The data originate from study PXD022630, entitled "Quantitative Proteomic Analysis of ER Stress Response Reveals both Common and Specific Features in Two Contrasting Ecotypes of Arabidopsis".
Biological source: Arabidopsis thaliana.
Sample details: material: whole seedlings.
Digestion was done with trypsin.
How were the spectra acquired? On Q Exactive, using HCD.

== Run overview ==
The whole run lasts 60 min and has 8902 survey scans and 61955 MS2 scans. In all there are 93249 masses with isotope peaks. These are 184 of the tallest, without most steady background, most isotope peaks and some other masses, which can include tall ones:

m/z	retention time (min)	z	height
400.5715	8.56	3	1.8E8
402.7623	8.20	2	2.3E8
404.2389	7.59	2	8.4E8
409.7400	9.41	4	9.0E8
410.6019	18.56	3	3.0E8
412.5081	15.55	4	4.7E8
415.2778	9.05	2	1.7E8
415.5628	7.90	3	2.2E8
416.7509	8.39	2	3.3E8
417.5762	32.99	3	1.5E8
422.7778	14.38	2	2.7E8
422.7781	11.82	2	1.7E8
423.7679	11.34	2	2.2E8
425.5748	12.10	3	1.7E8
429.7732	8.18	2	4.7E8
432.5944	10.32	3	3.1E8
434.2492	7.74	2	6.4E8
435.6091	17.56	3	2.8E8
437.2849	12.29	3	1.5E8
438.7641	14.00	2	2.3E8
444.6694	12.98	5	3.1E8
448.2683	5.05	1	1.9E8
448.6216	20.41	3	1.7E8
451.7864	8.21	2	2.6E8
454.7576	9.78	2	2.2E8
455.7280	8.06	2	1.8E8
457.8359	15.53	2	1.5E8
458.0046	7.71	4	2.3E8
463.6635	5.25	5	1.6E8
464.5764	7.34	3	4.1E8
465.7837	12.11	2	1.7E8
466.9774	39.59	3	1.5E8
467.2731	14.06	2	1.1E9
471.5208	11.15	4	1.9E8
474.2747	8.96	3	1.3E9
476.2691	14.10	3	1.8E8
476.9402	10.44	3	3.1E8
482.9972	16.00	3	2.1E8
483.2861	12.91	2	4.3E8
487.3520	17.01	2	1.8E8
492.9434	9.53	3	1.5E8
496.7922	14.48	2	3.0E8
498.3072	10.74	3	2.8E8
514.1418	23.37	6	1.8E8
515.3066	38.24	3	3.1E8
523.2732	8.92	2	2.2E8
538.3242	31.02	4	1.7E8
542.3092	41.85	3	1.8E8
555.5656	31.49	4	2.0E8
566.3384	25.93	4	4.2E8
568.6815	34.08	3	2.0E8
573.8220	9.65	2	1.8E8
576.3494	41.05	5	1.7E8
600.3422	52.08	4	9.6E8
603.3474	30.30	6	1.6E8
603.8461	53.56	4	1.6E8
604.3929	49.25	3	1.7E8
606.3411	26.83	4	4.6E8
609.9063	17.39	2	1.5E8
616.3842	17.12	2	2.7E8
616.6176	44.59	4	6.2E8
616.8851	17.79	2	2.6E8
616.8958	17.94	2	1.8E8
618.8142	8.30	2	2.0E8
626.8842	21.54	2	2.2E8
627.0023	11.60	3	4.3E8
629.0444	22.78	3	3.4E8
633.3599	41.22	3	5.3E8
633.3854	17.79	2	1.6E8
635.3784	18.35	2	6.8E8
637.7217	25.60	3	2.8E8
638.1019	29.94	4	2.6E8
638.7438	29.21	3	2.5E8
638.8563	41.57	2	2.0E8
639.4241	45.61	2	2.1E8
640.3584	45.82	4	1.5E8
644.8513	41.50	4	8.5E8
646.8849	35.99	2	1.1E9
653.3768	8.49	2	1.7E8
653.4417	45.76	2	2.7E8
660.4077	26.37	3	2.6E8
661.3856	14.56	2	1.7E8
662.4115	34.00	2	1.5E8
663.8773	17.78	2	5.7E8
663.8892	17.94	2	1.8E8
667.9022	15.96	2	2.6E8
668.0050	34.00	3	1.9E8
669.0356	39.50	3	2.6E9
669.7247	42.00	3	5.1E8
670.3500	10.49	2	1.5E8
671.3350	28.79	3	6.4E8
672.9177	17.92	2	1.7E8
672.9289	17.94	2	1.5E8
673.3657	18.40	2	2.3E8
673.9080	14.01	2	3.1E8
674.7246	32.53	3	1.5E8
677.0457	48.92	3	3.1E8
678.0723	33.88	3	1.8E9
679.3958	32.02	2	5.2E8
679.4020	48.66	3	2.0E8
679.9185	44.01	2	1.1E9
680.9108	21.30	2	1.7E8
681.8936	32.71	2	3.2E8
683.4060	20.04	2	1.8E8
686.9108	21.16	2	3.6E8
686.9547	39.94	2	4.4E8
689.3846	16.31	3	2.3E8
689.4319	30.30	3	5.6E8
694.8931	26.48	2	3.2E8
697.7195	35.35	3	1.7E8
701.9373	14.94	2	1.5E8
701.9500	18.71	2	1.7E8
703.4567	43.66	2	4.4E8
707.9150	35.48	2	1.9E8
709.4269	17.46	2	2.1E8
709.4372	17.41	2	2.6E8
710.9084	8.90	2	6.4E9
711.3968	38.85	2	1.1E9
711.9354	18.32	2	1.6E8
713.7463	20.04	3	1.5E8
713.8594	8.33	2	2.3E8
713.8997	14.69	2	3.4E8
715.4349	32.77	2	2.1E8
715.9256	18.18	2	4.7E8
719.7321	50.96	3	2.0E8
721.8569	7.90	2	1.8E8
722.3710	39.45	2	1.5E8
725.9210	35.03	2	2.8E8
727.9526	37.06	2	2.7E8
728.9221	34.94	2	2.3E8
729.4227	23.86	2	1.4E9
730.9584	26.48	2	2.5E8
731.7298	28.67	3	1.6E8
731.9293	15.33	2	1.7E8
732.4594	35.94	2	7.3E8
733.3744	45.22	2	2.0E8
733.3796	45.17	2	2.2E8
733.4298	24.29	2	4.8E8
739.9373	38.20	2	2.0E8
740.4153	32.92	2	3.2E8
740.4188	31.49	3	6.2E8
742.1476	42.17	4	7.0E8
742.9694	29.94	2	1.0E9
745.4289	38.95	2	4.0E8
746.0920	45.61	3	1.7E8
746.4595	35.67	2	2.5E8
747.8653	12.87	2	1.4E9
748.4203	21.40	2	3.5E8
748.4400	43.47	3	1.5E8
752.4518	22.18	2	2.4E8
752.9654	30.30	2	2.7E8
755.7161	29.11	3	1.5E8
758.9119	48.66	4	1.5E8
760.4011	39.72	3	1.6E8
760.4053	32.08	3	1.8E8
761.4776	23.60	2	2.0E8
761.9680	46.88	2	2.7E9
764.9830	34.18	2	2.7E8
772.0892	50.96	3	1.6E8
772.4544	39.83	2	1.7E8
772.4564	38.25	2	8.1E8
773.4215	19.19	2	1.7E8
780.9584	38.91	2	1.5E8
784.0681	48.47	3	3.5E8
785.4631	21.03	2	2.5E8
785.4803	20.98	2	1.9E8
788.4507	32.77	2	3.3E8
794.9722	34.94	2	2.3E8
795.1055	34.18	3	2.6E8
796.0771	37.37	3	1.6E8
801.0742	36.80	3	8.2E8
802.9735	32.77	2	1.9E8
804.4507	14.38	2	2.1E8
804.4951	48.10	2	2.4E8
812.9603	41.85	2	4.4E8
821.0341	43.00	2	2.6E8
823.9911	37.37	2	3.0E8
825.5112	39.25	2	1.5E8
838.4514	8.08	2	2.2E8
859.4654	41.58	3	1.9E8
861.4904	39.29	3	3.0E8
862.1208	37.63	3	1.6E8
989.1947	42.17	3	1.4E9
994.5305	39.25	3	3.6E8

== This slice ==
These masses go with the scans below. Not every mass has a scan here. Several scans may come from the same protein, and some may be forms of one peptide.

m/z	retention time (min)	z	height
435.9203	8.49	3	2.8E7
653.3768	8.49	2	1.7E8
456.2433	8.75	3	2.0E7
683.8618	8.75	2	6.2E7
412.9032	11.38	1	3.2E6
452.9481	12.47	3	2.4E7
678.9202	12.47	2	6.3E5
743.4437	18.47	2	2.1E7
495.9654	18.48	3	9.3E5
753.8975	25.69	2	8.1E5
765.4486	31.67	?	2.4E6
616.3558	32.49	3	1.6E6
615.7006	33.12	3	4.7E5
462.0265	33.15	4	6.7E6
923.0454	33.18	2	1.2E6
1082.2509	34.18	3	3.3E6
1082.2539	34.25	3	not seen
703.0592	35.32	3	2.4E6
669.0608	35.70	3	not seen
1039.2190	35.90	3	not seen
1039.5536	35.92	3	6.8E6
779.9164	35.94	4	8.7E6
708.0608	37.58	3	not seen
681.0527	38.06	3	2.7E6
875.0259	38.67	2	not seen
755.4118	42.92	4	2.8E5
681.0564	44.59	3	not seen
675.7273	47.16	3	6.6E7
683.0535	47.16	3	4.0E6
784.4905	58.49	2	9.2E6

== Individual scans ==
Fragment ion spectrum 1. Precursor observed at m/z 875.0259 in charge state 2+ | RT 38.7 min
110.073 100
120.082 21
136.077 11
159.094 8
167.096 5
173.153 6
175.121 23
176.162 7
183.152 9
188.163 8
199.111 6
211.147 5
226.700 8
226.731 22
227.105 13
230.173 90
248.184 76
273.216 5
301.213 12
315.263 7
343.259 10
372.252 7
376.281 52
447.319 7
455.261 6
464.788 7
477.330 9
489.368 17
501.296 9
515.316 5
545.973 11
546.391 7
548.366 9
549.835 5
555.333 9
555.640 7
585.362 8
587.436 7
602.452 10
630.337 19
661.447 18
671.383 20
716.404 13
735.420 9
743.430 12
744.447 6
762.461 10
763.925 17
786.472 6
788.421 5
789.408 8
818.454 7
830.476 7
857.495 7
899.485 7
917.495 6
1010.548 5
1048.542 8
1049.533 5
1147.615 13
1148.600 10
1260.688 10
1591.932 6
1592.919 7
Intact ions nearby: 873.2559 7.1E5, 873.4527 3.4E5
Fragment annotation: 230.173 (tag ion), 273.216 (a1), 301.213 (b1), 372.252 (b2), 376.281 (y1), 489.368 (y2), 501.296 (b3), 602.452 (y3), 630.337 (b4), 716.404 (y11-17^2), 743.430 (b5), 830.476 (b6), 899.485 (b7-18), 917.495 (b7), 1048.542 (b8), 1049.533 (b8 M+1), 1147.615 (b9), 1148.600 (b9 M+1), 1260.688 (b10)
Top candidate: [TMT6plex]-AAEEISSMVLIK[TMT6plex]
Confidence: confident

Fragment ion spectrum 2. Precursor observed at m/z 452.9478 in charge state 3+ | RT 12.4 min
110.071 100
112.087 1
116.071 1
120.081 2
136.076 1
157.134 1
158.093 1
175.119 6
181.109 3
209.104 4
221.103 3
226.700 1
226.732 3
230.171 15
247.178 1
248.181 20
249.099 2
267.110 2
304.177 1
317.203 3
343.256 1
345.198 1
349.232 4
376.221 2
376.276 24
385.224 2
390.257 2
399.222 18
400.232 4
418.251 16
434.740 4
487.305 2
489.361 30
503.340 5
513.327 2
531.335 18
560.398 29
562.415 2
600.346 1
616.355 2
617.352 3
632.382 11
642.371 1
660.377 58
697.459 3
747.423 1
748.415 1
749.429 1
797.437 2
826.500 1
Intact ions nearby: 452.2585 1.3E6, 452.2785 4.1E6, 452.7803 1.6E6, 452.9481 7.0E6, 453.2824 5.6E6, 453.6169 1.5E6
Fragment annotation: 110.071 (imm(H)), 181.109 (int(HA-28)), 209.104 (int(HA)), 230.171 (tag ion), 249.099 (int(EH-18)), 267.110 (int(EH)), 317.203 (b1), 349.232 (y4^2), 376.276 (y1), 390.257 (a2), 399.222 (b5^2), 418.251 (b2), 434.740 (b6^2), 489.361 (y2), 503.340 (a3), 513.327 (b3-18), 531.335 (b3), 560.398 (y3), 632.382 (a4), 642.371 (b4-18), 660.377 (b4), 697.459 (y4), 797.437 (b5), 826.500 (y5)
Top candidate: [TMT6plex]-STLEHALK[TMT6plex]
Confidence: probable

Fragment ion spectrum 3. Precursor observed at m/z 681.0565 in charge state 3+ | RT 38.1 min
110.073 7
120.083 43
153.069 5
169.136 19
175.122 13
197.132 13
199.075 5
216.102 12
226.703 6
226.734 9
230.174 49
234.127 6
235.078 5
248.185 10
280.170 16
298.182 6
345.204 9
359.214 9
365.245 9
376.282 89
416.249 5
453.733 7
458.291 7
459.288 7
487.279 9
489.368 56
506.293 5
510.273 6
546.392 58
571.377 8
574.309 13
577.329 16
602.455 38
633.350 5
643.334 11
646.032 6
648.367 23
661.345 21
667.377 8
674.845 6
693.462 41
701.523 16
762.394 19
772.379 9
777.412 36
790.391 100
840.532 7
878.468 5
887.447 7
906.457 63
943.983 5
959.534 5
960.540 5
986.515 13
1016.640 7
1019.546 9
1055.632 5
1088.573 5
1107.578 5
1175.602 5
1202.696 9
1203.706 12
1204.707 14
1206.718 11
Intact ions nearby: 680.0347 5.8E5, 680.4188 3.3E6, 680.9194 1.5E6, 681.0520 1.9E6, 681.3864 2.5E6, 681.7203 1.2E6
Relative to scan 1, the neutral mass is about 292.11 Da heavier. Recurring here: scan 1's y1, y2 and y3.
Fragment annotation: 120.083 (imm(F)), 230.174 (tag ion), 376.282 (y1), 489.368 (y2), 506.293 (b2), 577.329 (b3), 602.455 (y3), 648.367 (b4), 701.523 (y4), 777.412 (b5), 878.468 (a6), 906.457 (b6), 1019.546 (b7), 1088.573 (b8-18), 1175.602 (b9-18)
Top candidate: [TMT6plex]-EFAAEEISSM[Oxidation]VLIK[TMT6plex]
Confidence: confident

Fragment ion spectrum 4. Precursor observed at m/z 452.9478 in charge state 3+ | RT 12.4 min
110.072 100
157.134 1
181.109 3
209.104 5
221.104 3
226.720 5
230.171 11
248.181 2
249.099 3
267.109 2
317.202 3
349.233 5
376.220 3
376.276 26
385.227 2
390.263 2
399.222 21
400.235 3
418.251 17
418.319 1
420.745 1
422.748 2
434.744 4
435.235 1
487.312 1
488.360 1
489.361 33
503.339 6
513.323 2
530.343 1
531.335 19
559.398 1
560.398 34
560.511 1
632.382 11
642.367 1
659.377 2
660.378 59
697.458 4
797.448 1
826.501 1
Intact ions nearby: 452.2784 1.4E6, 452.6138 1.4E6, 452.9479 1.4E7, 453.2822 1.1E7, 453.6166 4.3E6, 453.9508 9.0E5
Same precursor as scan 2 and at about the same time. Shared peaks include that scan's b5^2, b6^2, y1, y2, y3, y4, y4^2 and y5.
Fragment annotation: 110.072 (imm(H)), 181.109 (int(HA-28)), 209.104 (int(HA)), 230.171 (tag ion), 249.099 (int(EH-18)), 267.109 (int(EH)), 317.202 (b1), 349.233 (y4^2), 376.276 (y1), 399.222 (b5^2), 418.251 (b2), 434.744 (b6^2), 489.361 (y2), 503.339 (a3), 513.323 (b3-18), 531.335 (b3), 560.398 (y3), 632.382 (a4), 642.367 (b4-18), 660.378 (b4), 697.458 (y4), 826.501 (y5)
Top candidate: [TMT6plex]-STLEHALK[TMT6plex]
Confidence: probable

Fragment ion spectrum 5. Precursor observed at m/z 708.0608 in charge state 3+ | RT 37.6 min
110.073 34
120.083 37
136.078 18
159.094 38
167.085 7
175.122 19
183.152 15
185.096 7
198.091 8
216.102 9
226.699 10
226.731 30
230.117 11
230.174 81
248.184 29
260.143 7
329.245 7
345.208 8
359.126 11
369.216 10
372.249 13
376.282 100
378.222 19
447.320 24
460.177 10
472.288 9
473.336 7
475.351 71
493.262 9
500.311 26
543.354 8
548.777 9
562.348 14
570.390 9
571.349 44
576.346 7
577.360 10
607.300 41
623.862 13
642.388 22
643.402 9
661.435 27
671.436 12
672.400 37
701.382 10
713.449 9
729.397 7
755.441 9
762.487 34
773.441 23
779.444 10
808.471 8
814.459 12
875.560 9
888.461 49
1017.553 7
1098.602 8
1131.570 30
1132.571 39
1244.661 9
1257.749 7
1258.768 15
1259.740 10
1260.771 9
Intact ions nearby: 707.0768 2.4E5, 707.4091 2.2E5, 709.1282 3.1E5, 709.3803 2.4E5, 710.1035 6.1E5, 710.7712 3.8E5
Fragment annotation: 120.083 (imm(F)), 230.174 (tag ion), 376.282 (y1), 447.320 (y2), 543.354 (a3), 562.348 (y3), 571.349 (b3), 642.388 (b4), 643.402 (b4 M+1)
Top candidate: [TMT6plex]-NQVAM[Oxidation]NPVNTVFDAK[TMT6plex]
Confidence: confident
Further peaks fit a co-eluting peptide: [TMT6plex]-AAQATTQDDLLTWVK[TMT6plex], charge 3, m/z 707.08; its peaks: 372.249 (b2), 475.351 (y2), 500.311 (b3), 661.435 (y3), 672.400 (b5), 762.487 (y4), 773.441 (b6), 875.560 (y5), 1131.570 (b9), 1244.661 (b10)

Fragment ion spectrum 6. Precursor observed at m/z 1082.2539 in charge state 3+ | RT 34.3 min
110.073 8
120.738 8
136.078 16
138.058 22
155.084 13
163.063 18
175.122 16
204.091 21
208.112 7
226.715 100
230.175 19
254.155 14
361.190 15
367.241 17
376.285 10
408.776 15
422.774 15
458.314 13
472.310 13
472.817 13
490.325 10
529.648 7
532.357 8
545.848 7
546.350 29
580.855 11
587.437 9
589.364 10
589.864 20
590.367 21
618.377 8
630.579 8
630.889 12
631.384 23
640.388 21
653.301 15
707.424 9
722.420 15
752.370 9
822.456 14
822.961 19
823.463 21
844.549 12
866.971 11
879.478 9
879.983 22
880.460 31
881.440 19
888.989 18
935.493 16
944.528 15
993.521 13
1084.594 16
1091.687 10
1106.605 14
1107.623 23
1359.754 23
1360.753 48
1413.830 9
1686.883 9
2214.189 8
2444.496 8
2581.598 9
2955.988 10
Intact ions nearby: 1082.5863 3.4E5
Fragment annotation: 136.078 (imm(Y)), 175.122 (y1), 230.175 (tag ion), 254.155 (int(PGV)), 361.190 (y3), 367.241 (int(PGVL)), 422.774 (b3^2), 472.310 (b4^2), 472.817 (b4^2 M+1), 545.848 (b5^2), 580.855 (b6-17^2), 587.437 (b1), 589.364 (b6^2), 630.889 (b7-18^2), 631.384 (b7-17^2), 653.301 (y5), 752.370 (y6), 822.456 (b10^2), 822.961 (b10^2 M+1), 823.463 (b10^2 M+2), 844.549 (b3), 879.478 (b11^2), 993.521 (y8), 1106.605 (y9), 1359.754 (y12)
Top candidate: [TMT6plex]-K[TMT6plex]EQVFSTYSDNQPGVLIQVYEGER
Confidence: confident

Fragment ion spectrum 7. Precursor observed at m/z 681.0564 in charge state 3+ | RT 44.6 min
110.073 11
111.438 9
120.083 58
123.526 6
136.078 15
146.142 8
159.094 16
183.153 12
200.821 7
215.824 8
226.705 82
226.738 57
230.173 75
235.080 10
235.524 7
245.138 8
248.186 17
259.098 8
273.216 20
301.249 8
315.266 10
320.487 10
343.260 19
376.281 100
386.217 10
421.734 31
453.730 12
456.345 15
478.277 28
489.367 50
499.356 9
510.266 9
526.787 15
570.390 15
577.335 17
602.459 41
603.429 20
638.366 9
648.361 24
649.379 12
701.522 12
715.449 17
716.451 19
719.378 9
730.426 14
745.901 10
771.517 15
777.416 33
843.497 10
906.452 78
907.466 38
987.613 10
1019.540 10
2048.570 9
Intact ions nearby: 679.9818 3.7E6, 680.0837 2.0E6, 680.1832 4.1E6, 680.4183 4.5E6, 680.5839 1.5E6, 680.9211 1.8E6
Same precursor as scan 3, but 7 min later. Shared peaks include that scan's b4, b5, b6, b7, y1, y2, y3 and y4.
Fragment annotation: 120.083 (imm(F)), 230.173 (tag ion), 376.281 (y1), 489.367 (y2), 602.459 (y3), 648.361 (b4), 701.522 (y4), 777.416 (b5), 906.452 (b6), 907.466 (b6 M+1), 1019.540 (b7)
Top candidate: [TMT6plex]-EFAAEEISSM[Oxidation]VLIK[TMT6plex]
Confidence: confident

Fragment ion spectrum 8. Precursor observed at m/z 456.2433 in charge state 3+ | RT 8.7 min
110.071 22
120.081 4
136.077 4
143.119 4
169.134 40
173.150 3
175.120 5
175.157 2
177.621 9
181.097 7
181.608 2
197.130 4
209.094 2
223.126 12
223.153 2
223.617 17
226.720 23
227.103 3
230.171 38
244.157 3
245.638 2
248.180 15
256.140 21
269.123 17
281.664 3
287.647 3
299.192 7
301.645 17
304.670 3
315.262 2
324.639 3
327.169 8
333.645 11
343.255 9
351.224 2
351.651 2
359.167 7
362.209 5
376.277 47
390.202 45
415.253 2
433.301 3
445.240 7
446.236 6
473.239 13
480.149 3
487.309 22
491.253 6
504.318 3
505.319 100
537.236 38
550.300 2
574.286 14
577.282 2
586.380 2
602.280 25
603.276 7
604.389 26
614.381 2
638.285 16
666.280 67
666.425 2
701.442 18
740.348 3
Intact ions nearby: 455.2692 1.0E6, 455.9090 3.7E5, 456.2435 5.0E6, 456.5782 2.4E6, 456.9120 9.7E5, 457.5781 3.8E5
Fragment annotation: 169.134 (int(PV-28)), 197.130 (int(PV)), 209.094 (int(EP-18)), 227.103 (int(EP)), 230.171 (tag ion), 244.157 (y2-18^2), 351.224 (y4^2), 362.209 (a1), 376.277 (y1), 390.202 (b1), 473.239 (b2-64), 487.309 (y2-18), 505.319 (y2), 537.236 (b2), 586.380 (y3-18), 602.280 (b3-64), 603.276 (b3-64 M+1), 604.389 (y3), 638.285 (a3), 666.280 (b3), 701.442 (y4)
Top candidate: [TMT6plex]-C[Carbamidomethyl]M[Oxidation]EPVEK[TMT6plex]
Confidence: probable

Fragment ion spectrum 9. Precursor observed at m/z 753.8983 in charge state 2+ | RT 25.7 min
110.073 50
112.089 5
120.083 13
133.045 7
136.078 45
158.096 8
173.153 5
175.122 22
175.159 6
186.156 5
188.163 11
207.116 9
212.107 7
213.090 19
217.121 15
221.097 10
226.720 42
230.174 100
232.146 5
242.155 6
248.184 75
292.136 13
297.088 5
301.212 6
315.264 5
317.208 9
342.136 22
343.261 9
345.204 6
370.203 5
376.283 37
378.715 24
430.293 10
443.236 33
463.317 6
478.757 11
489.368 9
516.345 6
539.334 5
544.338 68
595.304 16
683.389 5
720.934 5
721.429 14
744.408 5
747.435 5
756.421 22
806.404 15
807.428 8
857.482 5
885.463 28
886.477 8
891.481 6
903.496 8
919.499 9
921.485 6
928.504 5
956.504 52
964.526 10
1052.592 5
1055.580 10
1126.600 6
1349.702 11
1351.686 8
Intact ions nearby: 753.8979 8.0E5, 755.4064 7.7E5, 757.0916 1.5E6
Fragment annotation: 136.078 (imm(Y)), 230.174 (tag ion), 242.155 (int(AVA)), 292.136 (int(AYG)), 317.208 (b1), 342.136 (int(PDE)), 430.293 (b2), 516.345 (a3), 544.338 (b3), 756.421 (b5), 857.482 (a6), 885.463 (b6), 886.477 (b6 M+1), 928.504 (a7), 956.504 (b7), 1055.580 (b8)
Top candidate: [TMT6plex]-SINPDEAVAYGAA
Confidence: confident

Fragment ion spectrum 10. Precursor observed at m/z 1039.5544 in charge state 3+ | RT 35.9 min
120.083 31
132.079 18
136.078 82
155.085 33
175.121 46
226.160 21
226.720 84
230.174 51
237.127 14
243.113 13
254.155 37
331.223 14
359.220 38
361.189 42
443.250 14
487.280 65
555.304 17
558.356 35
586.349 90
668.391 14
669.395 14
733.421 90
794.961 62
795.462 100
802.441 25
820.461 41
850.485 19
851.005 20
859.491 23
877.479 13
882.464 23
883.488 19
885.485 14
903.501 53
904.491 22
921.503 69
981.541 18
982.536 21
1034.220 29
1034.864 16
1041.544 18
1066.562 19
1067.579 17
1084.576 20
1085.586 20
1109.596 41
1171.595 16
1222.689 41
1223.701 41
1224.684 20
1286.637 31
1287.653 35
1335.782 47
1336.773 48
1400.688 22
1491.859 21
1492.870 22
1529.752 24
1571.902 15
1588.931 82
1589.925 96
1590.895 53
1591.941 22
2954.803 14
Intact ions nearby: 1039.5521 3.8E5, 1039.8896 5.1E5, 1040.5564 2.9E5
Fragment annotation: 120.083 (imm(F)), 136.078 (imm(Y)), 175.121 (y1), 230.174 (tag ion), 254.155 (int(PGV)), 331.223 (a1), 359.220 (b1), 487.280 (b2), 558.356 (a3), 586.349 (b3), 733.421 (b4), 802.441 (b5-18), 820.461 (b5), 903.501 (b6-18), 904.491 (b6-17), 921.503 (b6), 1066.562 (b7-18), 1067.579 (b7-18 M+1), 1084.576 (b7), 1085.586 (b7 M+1), 1171.595 (b8), 1286.637 (b9), 1287.653 (b9 M+1), 1400.688 (b10)
Top candidate: [TMT6plex]-EQVFSTYSDNQPGVLIQVYEGERAR isolated at M+2
Confidence: probable

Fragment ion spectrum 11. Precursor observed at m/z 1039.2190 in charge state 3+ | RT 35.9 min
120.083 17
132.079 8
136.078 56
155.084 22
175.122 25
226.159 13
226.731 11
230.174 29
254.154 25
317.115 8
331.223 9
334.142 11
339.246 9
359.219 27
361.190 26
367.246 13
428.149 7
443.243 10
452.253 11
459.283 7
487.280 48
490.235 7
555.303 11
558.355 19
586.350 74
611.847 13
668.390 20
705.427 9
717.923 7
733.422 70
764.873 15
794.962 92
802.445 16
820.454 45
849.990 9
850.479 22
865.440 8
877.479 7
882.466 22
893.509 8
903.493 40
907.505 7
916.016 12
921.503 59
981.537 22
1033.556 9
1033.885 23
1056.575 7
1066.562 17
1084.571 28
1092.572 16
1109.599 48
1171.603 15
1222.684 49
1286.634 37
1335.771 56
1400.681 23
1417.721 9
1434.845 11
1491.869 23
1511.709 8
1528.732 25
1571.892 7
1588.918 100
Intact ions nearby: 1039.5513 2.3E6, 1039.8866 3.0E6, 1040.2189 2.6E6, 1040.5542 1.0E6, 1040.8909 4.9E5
Fragment annotation: 120.083 (imm(F)), 136.078 (imm(Y)), 155.084 (int(PG)), 175.122 (y1), 230.174 (tag ion), 254.154 (int(PGV)), 317.115 (int(SDN)), 331.223 (a1), 359.219 (b1), 367.246 (int(PGVL)), 459.283 (a2), 487.280 (b2), 558.355 (a3), 586.350 (b3), 705.427 (a4), 733.422 (b4), 802.445 (b5-18), 820.454 (b5), 893.509 (a6), 903.493 (b6-18), 921.503 (b6), 1056.575 (a7), 1066.562 (b7-18), 1084.571 (b7), 1171.603 (b8), 1286.634 (b9), 1400.681 (b10), 1511.709 (b11-17), 1528.732 (b11)
Top candidate: [TMT6plex]-EQVFSTYSDNQPGVLIQVYEGERAR isolated at M+1
Confidence: probable

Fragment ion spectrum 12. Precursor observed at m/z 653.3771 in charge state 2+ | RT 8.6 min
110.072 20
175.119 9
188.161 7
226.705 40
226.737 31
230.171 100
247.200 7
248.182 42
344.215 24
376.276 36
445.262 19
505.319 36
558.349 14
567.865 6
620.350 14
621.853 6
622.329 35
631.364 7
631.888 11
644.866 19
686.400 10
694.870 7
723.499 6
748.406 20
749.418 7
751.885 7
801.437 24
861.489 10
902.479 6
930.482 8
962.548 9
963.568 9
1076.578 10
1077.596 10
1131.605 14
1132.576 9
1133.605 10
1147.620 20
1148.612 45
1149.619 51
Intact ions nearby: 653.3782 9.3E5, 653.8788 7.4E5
Fragment annotation: 230.171 (tag ion), 344.215 (b1), 376.276 (y1), 445.262 (b2), 505.319 (y2), 558.349 (b3), 620.350 (y3), 644.866 (prec-17^2), 686.400 (b4), 748.406 (y4), 749.418 (y4 M+1), 801.437 (b5), 861.489 (y5), 902.479 (a6), 930.482 (b6), 962.548 (y6), 963.568 (y6 M+1)
Top candidate: [TMT6plex]-NTIQDEK[TMT6plex]
Confidence: probable

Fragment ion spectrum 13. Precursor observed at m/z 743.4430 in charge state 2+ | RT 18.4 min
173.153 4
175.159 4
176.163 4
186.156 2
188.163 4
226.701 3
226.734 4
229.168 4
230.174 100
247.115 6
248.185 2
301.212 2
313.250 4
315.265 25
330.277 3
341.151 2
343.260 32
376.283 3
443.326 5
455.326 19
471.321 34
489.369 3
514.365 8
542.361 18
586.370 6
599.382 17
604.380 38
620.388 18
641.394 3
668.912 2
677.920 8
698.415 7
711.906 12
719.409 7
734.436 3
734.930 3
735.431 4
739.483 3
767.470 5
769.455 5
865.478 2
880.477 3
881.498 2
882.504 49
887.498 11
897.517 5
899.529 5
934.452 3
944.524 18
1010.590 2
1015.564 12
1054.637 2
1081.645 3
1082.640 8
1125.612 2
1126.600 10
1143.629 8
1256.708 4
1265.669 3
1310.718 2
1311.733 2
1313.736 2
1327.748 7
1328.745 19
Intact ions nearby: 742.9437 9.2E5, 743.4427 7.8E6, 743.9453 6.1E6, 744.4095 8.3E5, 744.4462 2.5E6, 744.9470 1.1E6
Fragment annotation: 230.174 (tag ion), 247.115 (y2), 315.265 (a1), 341.151 (int(GPAD)), 343.260 (b1), 443.326 (a2), 455.326 (int(K[TMT6plex]P)), 471.321 (b2), 514.365 (a3), 542.361 (b3), 586.370 (y3-18), 599.382 (b4), 604.380 (y3), 620.388 (b8^2), 641.394 (int(PADK[TMT6plex])), 668.912 (b9^2), 719.409 (y4), 734.436 (prec-18^2), 734.930 (prec-17^2), 735.431 (prec-17^2 M+1), 739.483 (a6), 767.470 (b6), 865.478 (b7-17), 882.504 (b7), 887.498 (y6), 944.524 (y7), 1015.564 (y8), 1125.612 (y9-18), 1126.600 (y9-17), 1143.629 (y9)
Top candidate: [TMT6plex]-IQAGPADK[TMT6plex]PM
Confidence: confident

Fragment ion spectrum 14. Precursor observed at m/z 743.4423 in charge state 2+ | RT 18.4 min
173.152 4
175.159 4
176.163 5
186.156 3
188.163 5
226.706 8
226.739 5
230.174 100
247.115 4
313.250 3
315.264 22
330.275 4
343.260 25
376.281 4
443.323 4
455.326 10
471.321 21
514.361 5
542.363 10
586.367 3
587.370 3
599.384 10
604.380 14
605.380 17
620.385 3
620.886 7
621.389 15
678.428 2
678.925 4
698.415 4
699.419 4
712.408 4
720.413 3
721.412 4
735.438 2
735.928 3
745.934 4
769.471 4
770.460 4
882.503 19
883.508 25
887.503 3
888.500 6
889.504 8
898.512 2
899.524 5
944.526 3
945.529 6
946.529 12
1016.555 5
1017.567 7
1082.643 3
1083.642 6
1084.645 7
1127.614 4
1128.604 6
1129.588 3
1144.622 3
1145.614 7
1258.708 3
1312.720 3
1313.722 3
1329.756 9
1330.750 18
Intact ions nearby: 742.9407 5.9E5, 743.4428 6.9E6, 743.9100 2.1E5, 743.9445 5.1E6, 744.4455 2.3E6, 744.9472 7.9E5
Same precursor as scan 13 and at about the same time. Recurring here: that scan's b3, b4, b7, b8^2, y2, y3, y6 and y7.
Fragment annotation: 230.174 (tag ion), 247.115 (y2), 315.264 (a1), 343.260 (b1), 443.323 (a2), 471.321 (b2), 514.361 (a3), 542.363 (b3), 586.367 (y3-18), 599.384 (b4), 604.380 (y3), 620.385 (b8^2), 678.428 (b5-18), 882.503 (b7), 887.503 (y6), 944.526 (y7)
Top candidate: [TMT6plex]-IQAGPADK[TMT6plex]PM
Confidence: confident

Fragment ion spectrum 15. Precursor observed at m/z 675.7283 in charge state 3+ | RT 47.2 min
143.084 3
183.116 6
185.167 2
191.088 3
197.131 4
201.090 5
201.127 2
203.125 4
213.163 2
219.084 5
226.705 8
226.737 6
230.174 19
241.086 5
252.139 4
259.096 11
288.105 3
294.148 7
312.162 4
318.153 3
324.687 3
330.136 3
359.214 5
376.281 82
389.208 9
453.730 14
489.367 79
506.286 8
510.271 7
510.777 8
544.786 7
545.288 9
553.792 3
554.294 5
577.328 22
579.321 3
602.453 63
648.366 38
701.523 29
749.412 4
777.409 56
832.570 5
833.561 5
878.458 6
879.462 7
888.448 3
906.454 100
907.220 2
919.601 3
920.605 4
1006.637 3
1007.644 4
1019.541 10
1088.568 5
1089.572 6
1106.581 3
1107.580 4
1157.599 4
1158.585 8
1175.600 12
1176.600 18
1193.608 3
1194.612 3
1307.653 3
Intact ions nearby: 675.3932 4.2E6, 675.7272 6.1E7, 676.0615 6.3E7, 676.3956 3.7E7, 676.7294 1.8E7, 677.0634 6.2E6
Relative to scan 7, this peptide measures about 15.98 Da lighter. Shared peaks include that scan's b4, b5, b6, b7, y1, y2, y3 and y4.
Fragment annotation: 143.084 (int(AA)), 183.116 (int(IS-18)), 185.167 (int(VL-28)), 191.088 (int(SM-28)), 201.090 (int(AE)), 201.127 (int(IS)), 213.163 (int(VL)), 219.084 (int(SM)), 230.174 (tag ion), 241.086 (int(EE-18)), 259.096 (int(EE)), 318.153 (int(SMV)), 330.136 (int(AEE)), 359.214 (b1), 376.281 (y1), 489.367 (y2), 506.286 (b2), 577.328 (b3), 602.453 (y3), 648.366 (b4), 701.523 (y4), 749.412 (a5), 777.409 (b5), 832.570 (y5), 878.458 (a6), 888.448 (b6-18), 906.454 (b6), 919.601 (y6), 1006.637 (y7), 1019.541 (b7), 1088.568 (b8-18), 1089.572 (b8-18 M+1), 1106.581 (b8), 1107.580 (b8 M+1), 1175.600 (b9-18), 1193.608 (b9), 1194.612 (b9 M+1)
Top candidate: [TMT6plex]-EFAAEEISSMVLIK[TMT6plex]
Confidence: confident

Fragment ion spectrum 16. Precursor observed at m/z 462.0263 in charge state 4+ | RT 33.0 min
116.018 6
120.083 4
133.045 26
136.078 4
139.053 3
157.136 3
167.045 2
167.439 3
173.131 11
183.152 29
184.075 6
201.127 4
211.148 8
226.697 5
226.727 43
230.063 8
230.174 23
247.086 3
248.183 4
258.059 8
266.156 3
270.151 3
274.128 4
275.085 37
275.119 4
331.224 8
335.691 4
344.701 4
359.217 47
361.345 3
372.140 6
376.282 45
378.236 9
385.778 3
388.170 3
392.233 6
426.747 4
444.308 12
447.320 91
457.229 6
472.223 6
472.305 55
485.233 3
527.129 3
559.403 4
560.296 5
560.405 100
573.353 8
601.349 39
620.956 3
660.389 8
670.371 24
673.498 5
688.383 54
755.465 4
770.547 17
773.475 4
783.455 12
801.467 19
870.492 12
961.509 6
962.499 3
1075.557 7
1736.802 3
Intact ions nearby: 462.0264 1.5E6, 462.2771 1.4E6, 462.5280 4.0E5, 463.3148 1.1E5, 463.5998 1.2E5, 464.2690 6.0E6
Fragment annotation: 133.045 (imm(C(cam))), 173.131 (int(SI-28)), 183.152 (int(PI-28)), 201.127 (int(SI)), 211.148 (int(PI)), 230.174 (tag ion), 247.086 (int(C[Carbamidomethyl]N-28)), 274.128 (int(IC[Carbamidomethyl])), 275.085 (int(C[Carbamidomethyl]N)), 331.224 (a1), 359.217 (b1), 372.140 (int(C[Carbamidomethyl]NP)), 376.282 (y1), 385.778 (y5^2), 388.170 (int(IC[Carbamidomethyl]N)), 444.308 (a2), 447.320 (y2), 472.305 (b2), 485.233 (int(IC[Carbamidomethyl]NP)), 560.405 (y3), 573.353 (a3), 601.349 (b3), 660.389 (a4), 670.371 (b4-18), 673.498 (y4), 688.383 (b4), 770.547 (y5), 773.475 (a5), 783.455 (b5-18), 801.467 (b5), 961.509 (b6), 962.499 (b6 M+1)
Top candidate: [TMT6plex]-ELESIC[Carbamidomethyl]NPIIAK[TMT6plex]
Confidence: confident

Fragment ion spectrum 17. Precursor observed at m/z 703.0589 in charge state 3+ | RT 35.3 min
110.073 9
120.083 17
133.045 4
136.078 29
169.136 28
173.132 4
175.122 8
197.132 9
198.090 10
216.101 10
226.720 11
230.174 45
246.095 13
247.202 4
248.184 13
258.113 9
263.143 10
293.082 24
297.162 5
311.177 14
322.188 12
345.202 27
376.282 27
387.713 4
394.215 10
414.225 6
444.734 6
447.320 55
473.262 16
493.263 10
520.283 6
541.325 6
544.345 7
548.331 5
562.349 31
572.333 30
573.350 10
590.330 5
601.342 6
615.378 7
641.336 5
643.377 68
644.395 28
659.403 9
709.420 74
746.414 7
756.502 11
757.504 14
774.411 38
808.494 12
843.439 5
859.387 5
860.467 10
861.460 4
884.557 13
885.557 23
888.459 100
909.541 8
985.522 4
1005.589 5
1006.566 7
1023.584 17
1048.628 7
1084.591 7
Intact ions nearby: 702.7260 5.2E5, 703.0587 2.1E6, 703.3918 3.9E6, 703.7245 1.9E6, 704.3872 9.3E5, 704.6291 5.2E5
Against scan 5, this peptide measures about 15.01 Da lighter. Recurring here: that scan's y1, y2 and y3.
Fragment annotation: 120.083 (imm(F)), 169.136 (int(PV-28)), 197.132 (int(PV)), 198.090 (int(NT-18)), 216.101 (int(NT)), 230.174 (tag ion), 246.095 (int(MN)), 311.177 (int(NPV)), 345.202 (b1), 376.282 (y1), 447.320 (y2), 473.262 (b2), 544.345 (y3-18), 562.349 (y3), 572.333 (b3), 615.378 (a4), 643.377 (b4), 709.420 (y4), 746.414 (a5), 774.411 (b5), 808.494 (y5), 860.467 (a6), 861.460 (a6 M+1), 888.459 (b6), 909.541 (y6), 985.522 (b7), 1006.566 (y7-17), 1023.584 (y7), 1084.591 (b8)
Top candidate: [TMT6plex]-N[Deamidated]QVAMNPVNTVFDAK[TMT6plex]
Confidence: confident

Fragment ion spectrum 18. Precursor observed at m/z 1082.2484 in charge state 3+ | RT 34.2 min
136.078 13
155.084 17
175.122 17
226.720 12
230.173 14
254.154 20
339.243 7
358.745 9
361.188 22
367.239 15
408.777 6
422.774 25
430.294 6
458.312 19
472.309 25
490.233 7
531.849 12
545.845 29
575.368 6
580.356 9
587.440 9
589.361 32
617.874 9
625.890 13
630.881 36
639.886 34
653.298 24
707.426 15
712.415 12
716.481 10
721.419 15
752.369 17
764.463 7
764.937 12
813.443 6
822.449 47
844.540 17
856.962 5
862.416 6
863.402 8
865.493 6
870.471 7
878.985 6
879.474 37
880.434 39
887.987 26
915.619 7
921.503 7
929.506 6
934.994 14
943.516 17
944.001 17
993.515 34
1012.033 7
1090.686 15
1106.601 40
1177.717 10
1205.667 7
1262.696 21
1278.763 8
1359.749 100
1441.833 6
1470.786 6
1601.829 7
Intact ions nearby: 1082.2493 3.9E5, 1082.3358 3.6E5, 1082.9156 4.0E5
The same precursor as scan 6 and at about the same time. Shared peaks include scan 6's b11^2, y1, y3, y5, y6, y8, y9 and y12.
Fragment annotation: 136.078 (imm(Y)), 155.084 (int(PG)), 175.122 (y1), 230.173 (tag ion), 254.154 (int(PGV)), 358.745 (b2^2), 361.188 (y3), 367.239 (int(PGVL)), 422.774 (b3^2), 472.309 (b4^2), 490.233 (y4), 545.845 (b5^2), 580.356 (b6-18^2), 587.440 (b1), 589.361 (b6^2), 630.881 (b7-18^2), 639.886 (b7^2), 653.298 (y5), 712.415 (b8-18^2), 716.481 (b2), 721.419 (b8^2), 752.369 (y6), 764.937 (b9^2), 813.443 (b10-18^2), 822.449 (b10^2), 844.540 (b3), 862.416 (y7-18), 863.402 (y7-17), 870.471 (b11-18^2), 879.474 (b11^2), 880.434 (y7), 934.994 (b12-17^2), 993.515 (y8), 1012.033 (b14-17^2), 1090.686 (b5), 1106.601 (y9), 1177.717 (b6), 1205.667 (y10), 1262.696 (y11), 1278.763 (b7), 1359.749 (y12), 1441.833 (b8), 1470.786 (y13-17)
Top candidate: [TMT6plex]-K[TMT6plex]EQVFSTYSDNQPGVLIQVYEGER
Confidence: confident

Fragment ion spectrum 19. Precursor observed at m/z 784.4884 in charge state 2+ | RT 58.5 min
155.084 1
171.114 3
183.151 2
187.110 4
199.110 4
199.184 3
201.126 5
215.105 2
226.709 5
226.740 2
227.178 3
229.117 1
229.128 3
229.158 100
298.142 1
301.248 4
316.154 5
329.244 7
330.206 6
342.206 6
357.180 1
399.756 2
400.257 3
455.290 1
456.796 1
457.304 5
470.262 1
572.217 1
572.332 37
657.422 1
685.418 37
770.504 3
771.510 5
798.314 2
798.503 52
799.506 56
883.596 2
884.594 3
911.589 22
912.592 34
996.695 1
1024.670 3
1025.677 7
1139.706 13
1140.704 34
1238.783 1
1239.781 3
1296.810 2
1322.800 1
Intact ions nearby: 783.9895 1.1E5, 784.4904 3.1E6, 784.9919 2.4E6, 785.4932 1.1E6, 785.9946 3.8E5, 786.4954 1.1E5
Fragment annotation: 171.114 (int(TP-28)), 187.110 (int(DV-28)), 199.110 (int(TP)), 199.184 (int(LL-28)), 201.126 (int(VT)), 215.105 (int(DV)), 227.178 (int(LL)), 229.158 (y2), 298.142 (int(DVT-18)), 301.248 (a1), 316.154 (int(DVT)), 329.244 (b1), 330.206 (y3), 342.206 (int(DLL)), 357.180 (int(QDL)), 455.290 (int(DLLL)), 457.304 (b2), 470.262 (int(QDLL)), 572.332 (b3), 657.422 (a4), 685.418 (b4), 770.504 (a5), 798.503 (b5), 883.596 (a6), 911.589 (b6), 1024.670 (b7), 1139.706 (b8), 1238.783 (b9), 1322.800 (b10-17)
Top candidate: [TMT6plex]-VQDLLLLDVTPL
Confidence: confident

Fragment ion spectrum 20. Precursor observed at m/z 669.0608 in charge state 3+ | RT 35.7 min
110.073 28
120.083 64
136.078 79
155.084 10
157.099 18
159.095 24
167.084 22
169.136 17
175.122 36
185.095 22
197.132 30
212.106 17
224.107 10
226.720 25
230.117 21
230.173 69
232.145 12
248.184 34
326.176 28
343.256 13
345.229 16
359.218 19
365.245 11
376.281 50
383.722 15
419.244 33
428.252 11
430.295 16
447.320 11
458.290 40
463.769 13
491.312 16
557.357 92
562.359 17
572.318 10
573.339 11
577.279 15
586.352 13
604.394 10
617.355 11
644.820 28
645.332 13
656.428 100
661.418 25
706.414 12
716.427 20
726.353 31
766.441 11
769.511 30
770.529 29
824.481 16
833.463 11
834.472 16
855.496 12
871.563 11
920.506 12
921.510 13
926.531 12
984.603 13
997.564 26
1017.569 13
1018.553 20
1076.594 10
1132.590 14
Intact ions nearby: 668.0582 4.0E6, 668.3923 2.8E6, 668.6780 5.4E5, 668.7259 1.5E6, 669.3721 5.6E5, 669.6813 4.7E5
Fragment annotation: 136.078 (imm(Y)), 230.173 (tag ion), 343.256 (b1), 376.281 (y1), 491.312 (y2), 586.352 (b3), 604.394 (y3), 661.418 (y4), 766.441 (b5-18), 824.481 (y5), 855.496 (b6), 926.531 (b7), 997.564 (b8)
Top candidate: [TMT6plex]-INEPTAAAIAYGLDK[TMT6plex]
Confidence: confident

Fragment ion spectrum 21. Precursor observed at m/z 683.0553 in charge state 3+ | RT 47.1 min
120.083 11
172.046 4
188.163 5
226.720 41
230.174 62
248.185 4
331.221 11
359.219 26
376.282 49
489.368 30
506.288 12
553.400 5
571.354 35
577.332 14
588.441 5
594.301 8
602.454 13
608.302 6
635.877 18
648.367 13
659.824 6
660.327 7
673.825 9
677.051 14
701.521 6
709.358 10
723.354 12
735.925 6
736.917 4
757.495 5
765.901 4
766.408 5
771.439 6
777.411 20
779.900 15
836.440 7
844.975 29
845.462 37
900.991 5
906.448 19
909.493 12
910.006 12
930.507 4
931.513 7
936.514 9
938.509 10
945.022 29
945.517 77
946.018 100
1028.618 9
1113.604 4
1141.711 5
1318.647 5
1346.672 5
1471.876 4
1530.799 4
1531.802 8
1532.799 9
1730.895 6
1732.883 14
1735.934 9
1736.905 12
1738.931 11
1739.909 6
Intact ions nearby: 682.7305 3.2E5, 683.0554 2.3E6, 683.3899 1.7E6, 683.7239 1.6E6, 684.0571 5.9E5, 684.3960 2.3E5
Fragment annotation: -
Top candidate: no confident match

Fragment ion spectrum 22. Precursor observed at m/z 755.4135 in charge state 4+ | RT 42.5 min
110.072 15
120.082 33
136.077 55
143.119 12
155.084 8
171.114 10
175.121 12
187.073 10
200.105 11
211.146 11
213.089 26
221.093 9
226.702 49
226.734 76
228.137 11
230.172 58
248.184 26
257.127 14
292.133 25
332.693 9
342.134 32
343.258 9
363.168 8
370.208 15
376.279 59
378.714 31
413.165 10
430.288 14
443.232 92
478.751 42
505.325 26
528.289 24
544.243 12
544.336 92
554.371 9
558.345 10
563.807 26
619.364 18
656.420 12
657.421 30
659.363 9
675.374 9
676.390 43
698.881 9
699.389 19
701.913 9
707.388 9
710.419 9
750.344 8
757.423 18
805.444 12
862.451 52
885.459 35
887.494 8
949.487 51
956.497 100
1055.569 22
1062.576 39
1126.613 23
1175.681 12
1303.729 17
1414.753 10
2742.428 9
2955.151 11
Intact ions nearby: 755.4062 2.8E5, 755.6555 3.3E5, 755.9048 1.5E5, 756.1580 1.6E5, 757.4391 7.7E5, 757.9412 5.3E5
Against scan 9, this peptide measures about 1511.84 Da heavier. Shared peaks include scan 9's b2, b3, b6, b7 and b8.
Fragment annotation: 136.077 (imm(Y)), 143.119 (int(AV-28)), 171.114 (int(AV)), 187.073 (int(GE)), 200.105 (int(GAA)), 213.089 (int(PD)), 221.093 (int(YG)), 228.137 (int(IN)), 230.172 (tag ion), 257.127 (int(QGA)), 292.133 (int(AYG)), 342.134 (int(PDE)), 363.168 (int(AYGA)), 370.208 (int(AAVQ)), 376.279 (y1), 413.165 (int(PDEA)), 430.288 (b2), 505.325 (y2), 544.336 (b3), 619.364 (y3), 659.363 (y4-17), 676.390 (y4), 707.388 (y12-18^2), 757.423 (y13-17^2), 805.444 (y5), 862.451 (y6), 885.459 (b6), 949.487 (y7), 956.497 (b7), 1055.569 (b8), 1062.576 (y8), 1126.613 (b9), 1175.681 (y9), 1303.729 (y11), 1414.753 (y12-17)
Top candidate: [TMT6plex]-SINPDEAVAYGAAVQGAILSGEGNEK[TMT6plex]
Confidence: confident

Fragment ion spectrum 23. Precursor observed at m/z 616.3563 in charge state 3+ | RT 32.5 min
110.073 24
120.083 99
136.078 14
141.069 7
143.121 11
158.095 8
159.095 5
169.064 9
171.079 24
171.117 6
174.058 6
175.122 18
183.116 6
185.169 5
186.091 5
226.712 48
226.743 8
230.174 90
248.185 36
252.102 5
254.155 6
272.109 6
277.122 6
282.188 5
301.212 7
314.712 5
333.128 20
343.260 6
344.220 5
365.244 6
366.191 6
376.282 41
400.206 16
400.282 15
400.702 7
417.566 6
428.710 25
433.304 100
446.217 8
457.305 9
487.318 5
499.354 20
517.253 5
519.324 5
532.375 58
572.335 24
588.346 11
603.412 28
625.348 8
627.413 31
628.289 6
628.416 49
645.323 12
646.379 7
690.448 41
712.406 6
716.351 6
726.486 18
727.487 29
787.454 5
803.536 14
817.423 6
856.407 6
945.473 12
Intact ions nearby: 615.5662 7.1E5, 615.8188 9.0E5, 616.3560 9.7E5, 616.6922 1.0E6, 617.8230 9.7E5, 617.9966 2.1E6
Fragment annotation: 158.095 (a2), 169.064 (b2-17), 186.091 (b2), 230.174 (tag ion), 333.128 (b3), 376.282 (y1), 433.304 (y2), 446.217 (b4), 487.318 (y8^2), 517.253 (b5), 532.375 (y3), 603.412 (y4), 628.289 (b7-17), 690.448 (y5), 716.351 (b8), 803.536 (y6), 856.407 (b10-18), 945.473 (b11)
Top candidate: NAM[Oxidation]LAGAATGAVLSAVGK[TMT6plex]
Confidence: confident

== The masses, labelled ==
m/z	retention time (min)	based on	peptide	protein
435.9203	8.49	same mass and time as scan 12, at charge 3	[TMT6plex]-NTIQDEK[TMT6plex]	HSP70-1
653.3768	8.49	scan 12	[TMT6plex]-NTIQDEK[TMT6plex]	HSP70-1
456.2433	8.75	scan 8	[TMT6plex]-C[Carbamidomethyl]M[Oxidation]EPVEK[TMT6plex]	HSP70-1 (or a close relative)
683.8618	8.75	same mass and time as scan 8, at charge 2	[TMT6plex]-C[Carbamidomethyl]M[Oxidation]EPVEK[TMT6plex]	HSP70-1 (or a close relative)
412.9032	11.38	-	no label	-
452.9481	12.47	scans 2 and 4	[TMT6plex]-STLEHALK[TMT6plex]	OEP161
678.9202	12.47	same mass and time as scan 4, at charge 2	[TMT6plex]-STLEHALK[TMT6plex]	OEP161
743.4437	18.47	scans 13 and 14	[TMT6plex]-IQAGPADK[TMT6plex]PM	HSP70-1
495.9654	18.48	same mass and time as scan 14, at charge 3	[TMT6plex]-IQAGPADK[TMT6plex]PM	HSP70-1
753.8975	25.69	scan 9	[TMT6plex]-SINPDEAVAYGAA	HSP70-1 (or a close relative)
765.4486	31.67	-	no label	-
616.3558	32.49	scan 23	NAM[Oxidation]LAGAATGAVLSAVGK[TMT6plex]	OEP161
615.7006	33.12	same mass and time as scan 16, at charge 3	[TMT6plex]-ELESIC[Carbamidomethyl]NPIIAK[TMT6plex]	HSP70-1 (or a close relative)
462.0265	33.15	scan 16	[TMT6plex]-ELESIC[Carbamidomethyl]NPIIAK[TMT6plex]	HSP70-1 (or a close relative)
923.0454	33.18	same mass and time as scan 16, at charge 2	[TMT6plex]-ELESIC[Carbamidomethyl]NPIIAK[TMT6plex]	HSP70-1 (or a close relative)
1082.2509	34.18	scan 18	[TMT6plex]-K[TMT6plex]EQVFSTYSDNQPGVLIQVYEGER	HSP70-1 (or a close relative)
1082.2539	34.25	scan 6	[TMT6plex]-K[TMT6plex]EQVFSTYSDNQPGVLIQVYEGER	HSP70-1 (or a close relative)
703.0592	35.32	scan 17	[TMT6plex]-N[Deamidated]QVAMNPVNTVFDAK[TMT6plex]	HSP70-1 (or a close relative)
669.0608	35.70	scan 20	[TMT6plex]-INEPTAAAIAYGLDK[TMT6plex]	HSP70-1 (or a close relative)
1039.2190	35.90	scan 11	[TMT6plex]-EQVFSTYSDNQPGVLIQVYEGERAR isolated at M+1	HSP70-1 (or a close relative)
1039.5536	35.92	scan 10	[TMT6plex]-EQVFSTYSDNQPGVLIQVYEGERAR isolated at M+2	HSP70-1 (or a close relative)
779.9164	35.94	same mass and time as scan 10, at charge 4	[TMT6plex]-EQVFSTYSDNQPGVLIQVYEGERAR isolated at M+2	HSP70-1 (or a close relative)
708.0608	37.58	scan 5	[TMT6plex]-NQVAM[Oxidation]NPVNTVFDAK[TMT6plex]	HSP70-1 (or a close relative)
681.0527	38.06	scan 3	[TMT6plex]-EFAAEEISSM[Oxidation]VLIK[TMT6plex]	HSP70-1
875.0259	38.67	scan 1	[TMT6plex]-AAEEISSMVLIK[TMT6plex]	HSP70-1 (or a close relative)
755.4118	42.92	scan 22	[TMT6plex]-SINPDEAVAYGAAVQGAILSGEGNEK[TMT6plex]	HSP70-1
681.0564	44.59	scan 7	[TMT6plex]-EFAAEEISSM[Oxidation]VLIK[TMT6plex]	HSP70-1
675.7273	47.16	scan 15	[TMT6plex]-EFAAEEISSMVLIK[TMT6plex]	HSP70-1
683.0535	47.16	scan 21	no label	-
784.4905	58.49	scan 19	[TMT6plex]-VQDLLLLDVTPL	HSP70-1 (or a close relative)

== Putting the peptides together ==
- Scans 1, 3, 5, 6, 7, 8, 9, 10, 11, 12, 13, 14, 15, 16, 17, 18, 19, 20 and 22: 13 peptides of Heat shock 70 kDa protein 1 (HSP70-1, P22953). These scans cover residues 60-74, 97-106, 117-130, 177-191, 319-325, 368-405, 430-455, 557-563 and 604-615 of its 651 residues. 9 of the peptides could also come from a close relative.
- Scans 2, 4 and 23: 2 peptides of Outer envelope pore protein 16-1, chloroplastic (OEP161, Q9ZV24). These scans cover residues 61-68 and 102-119 of its 148 residues.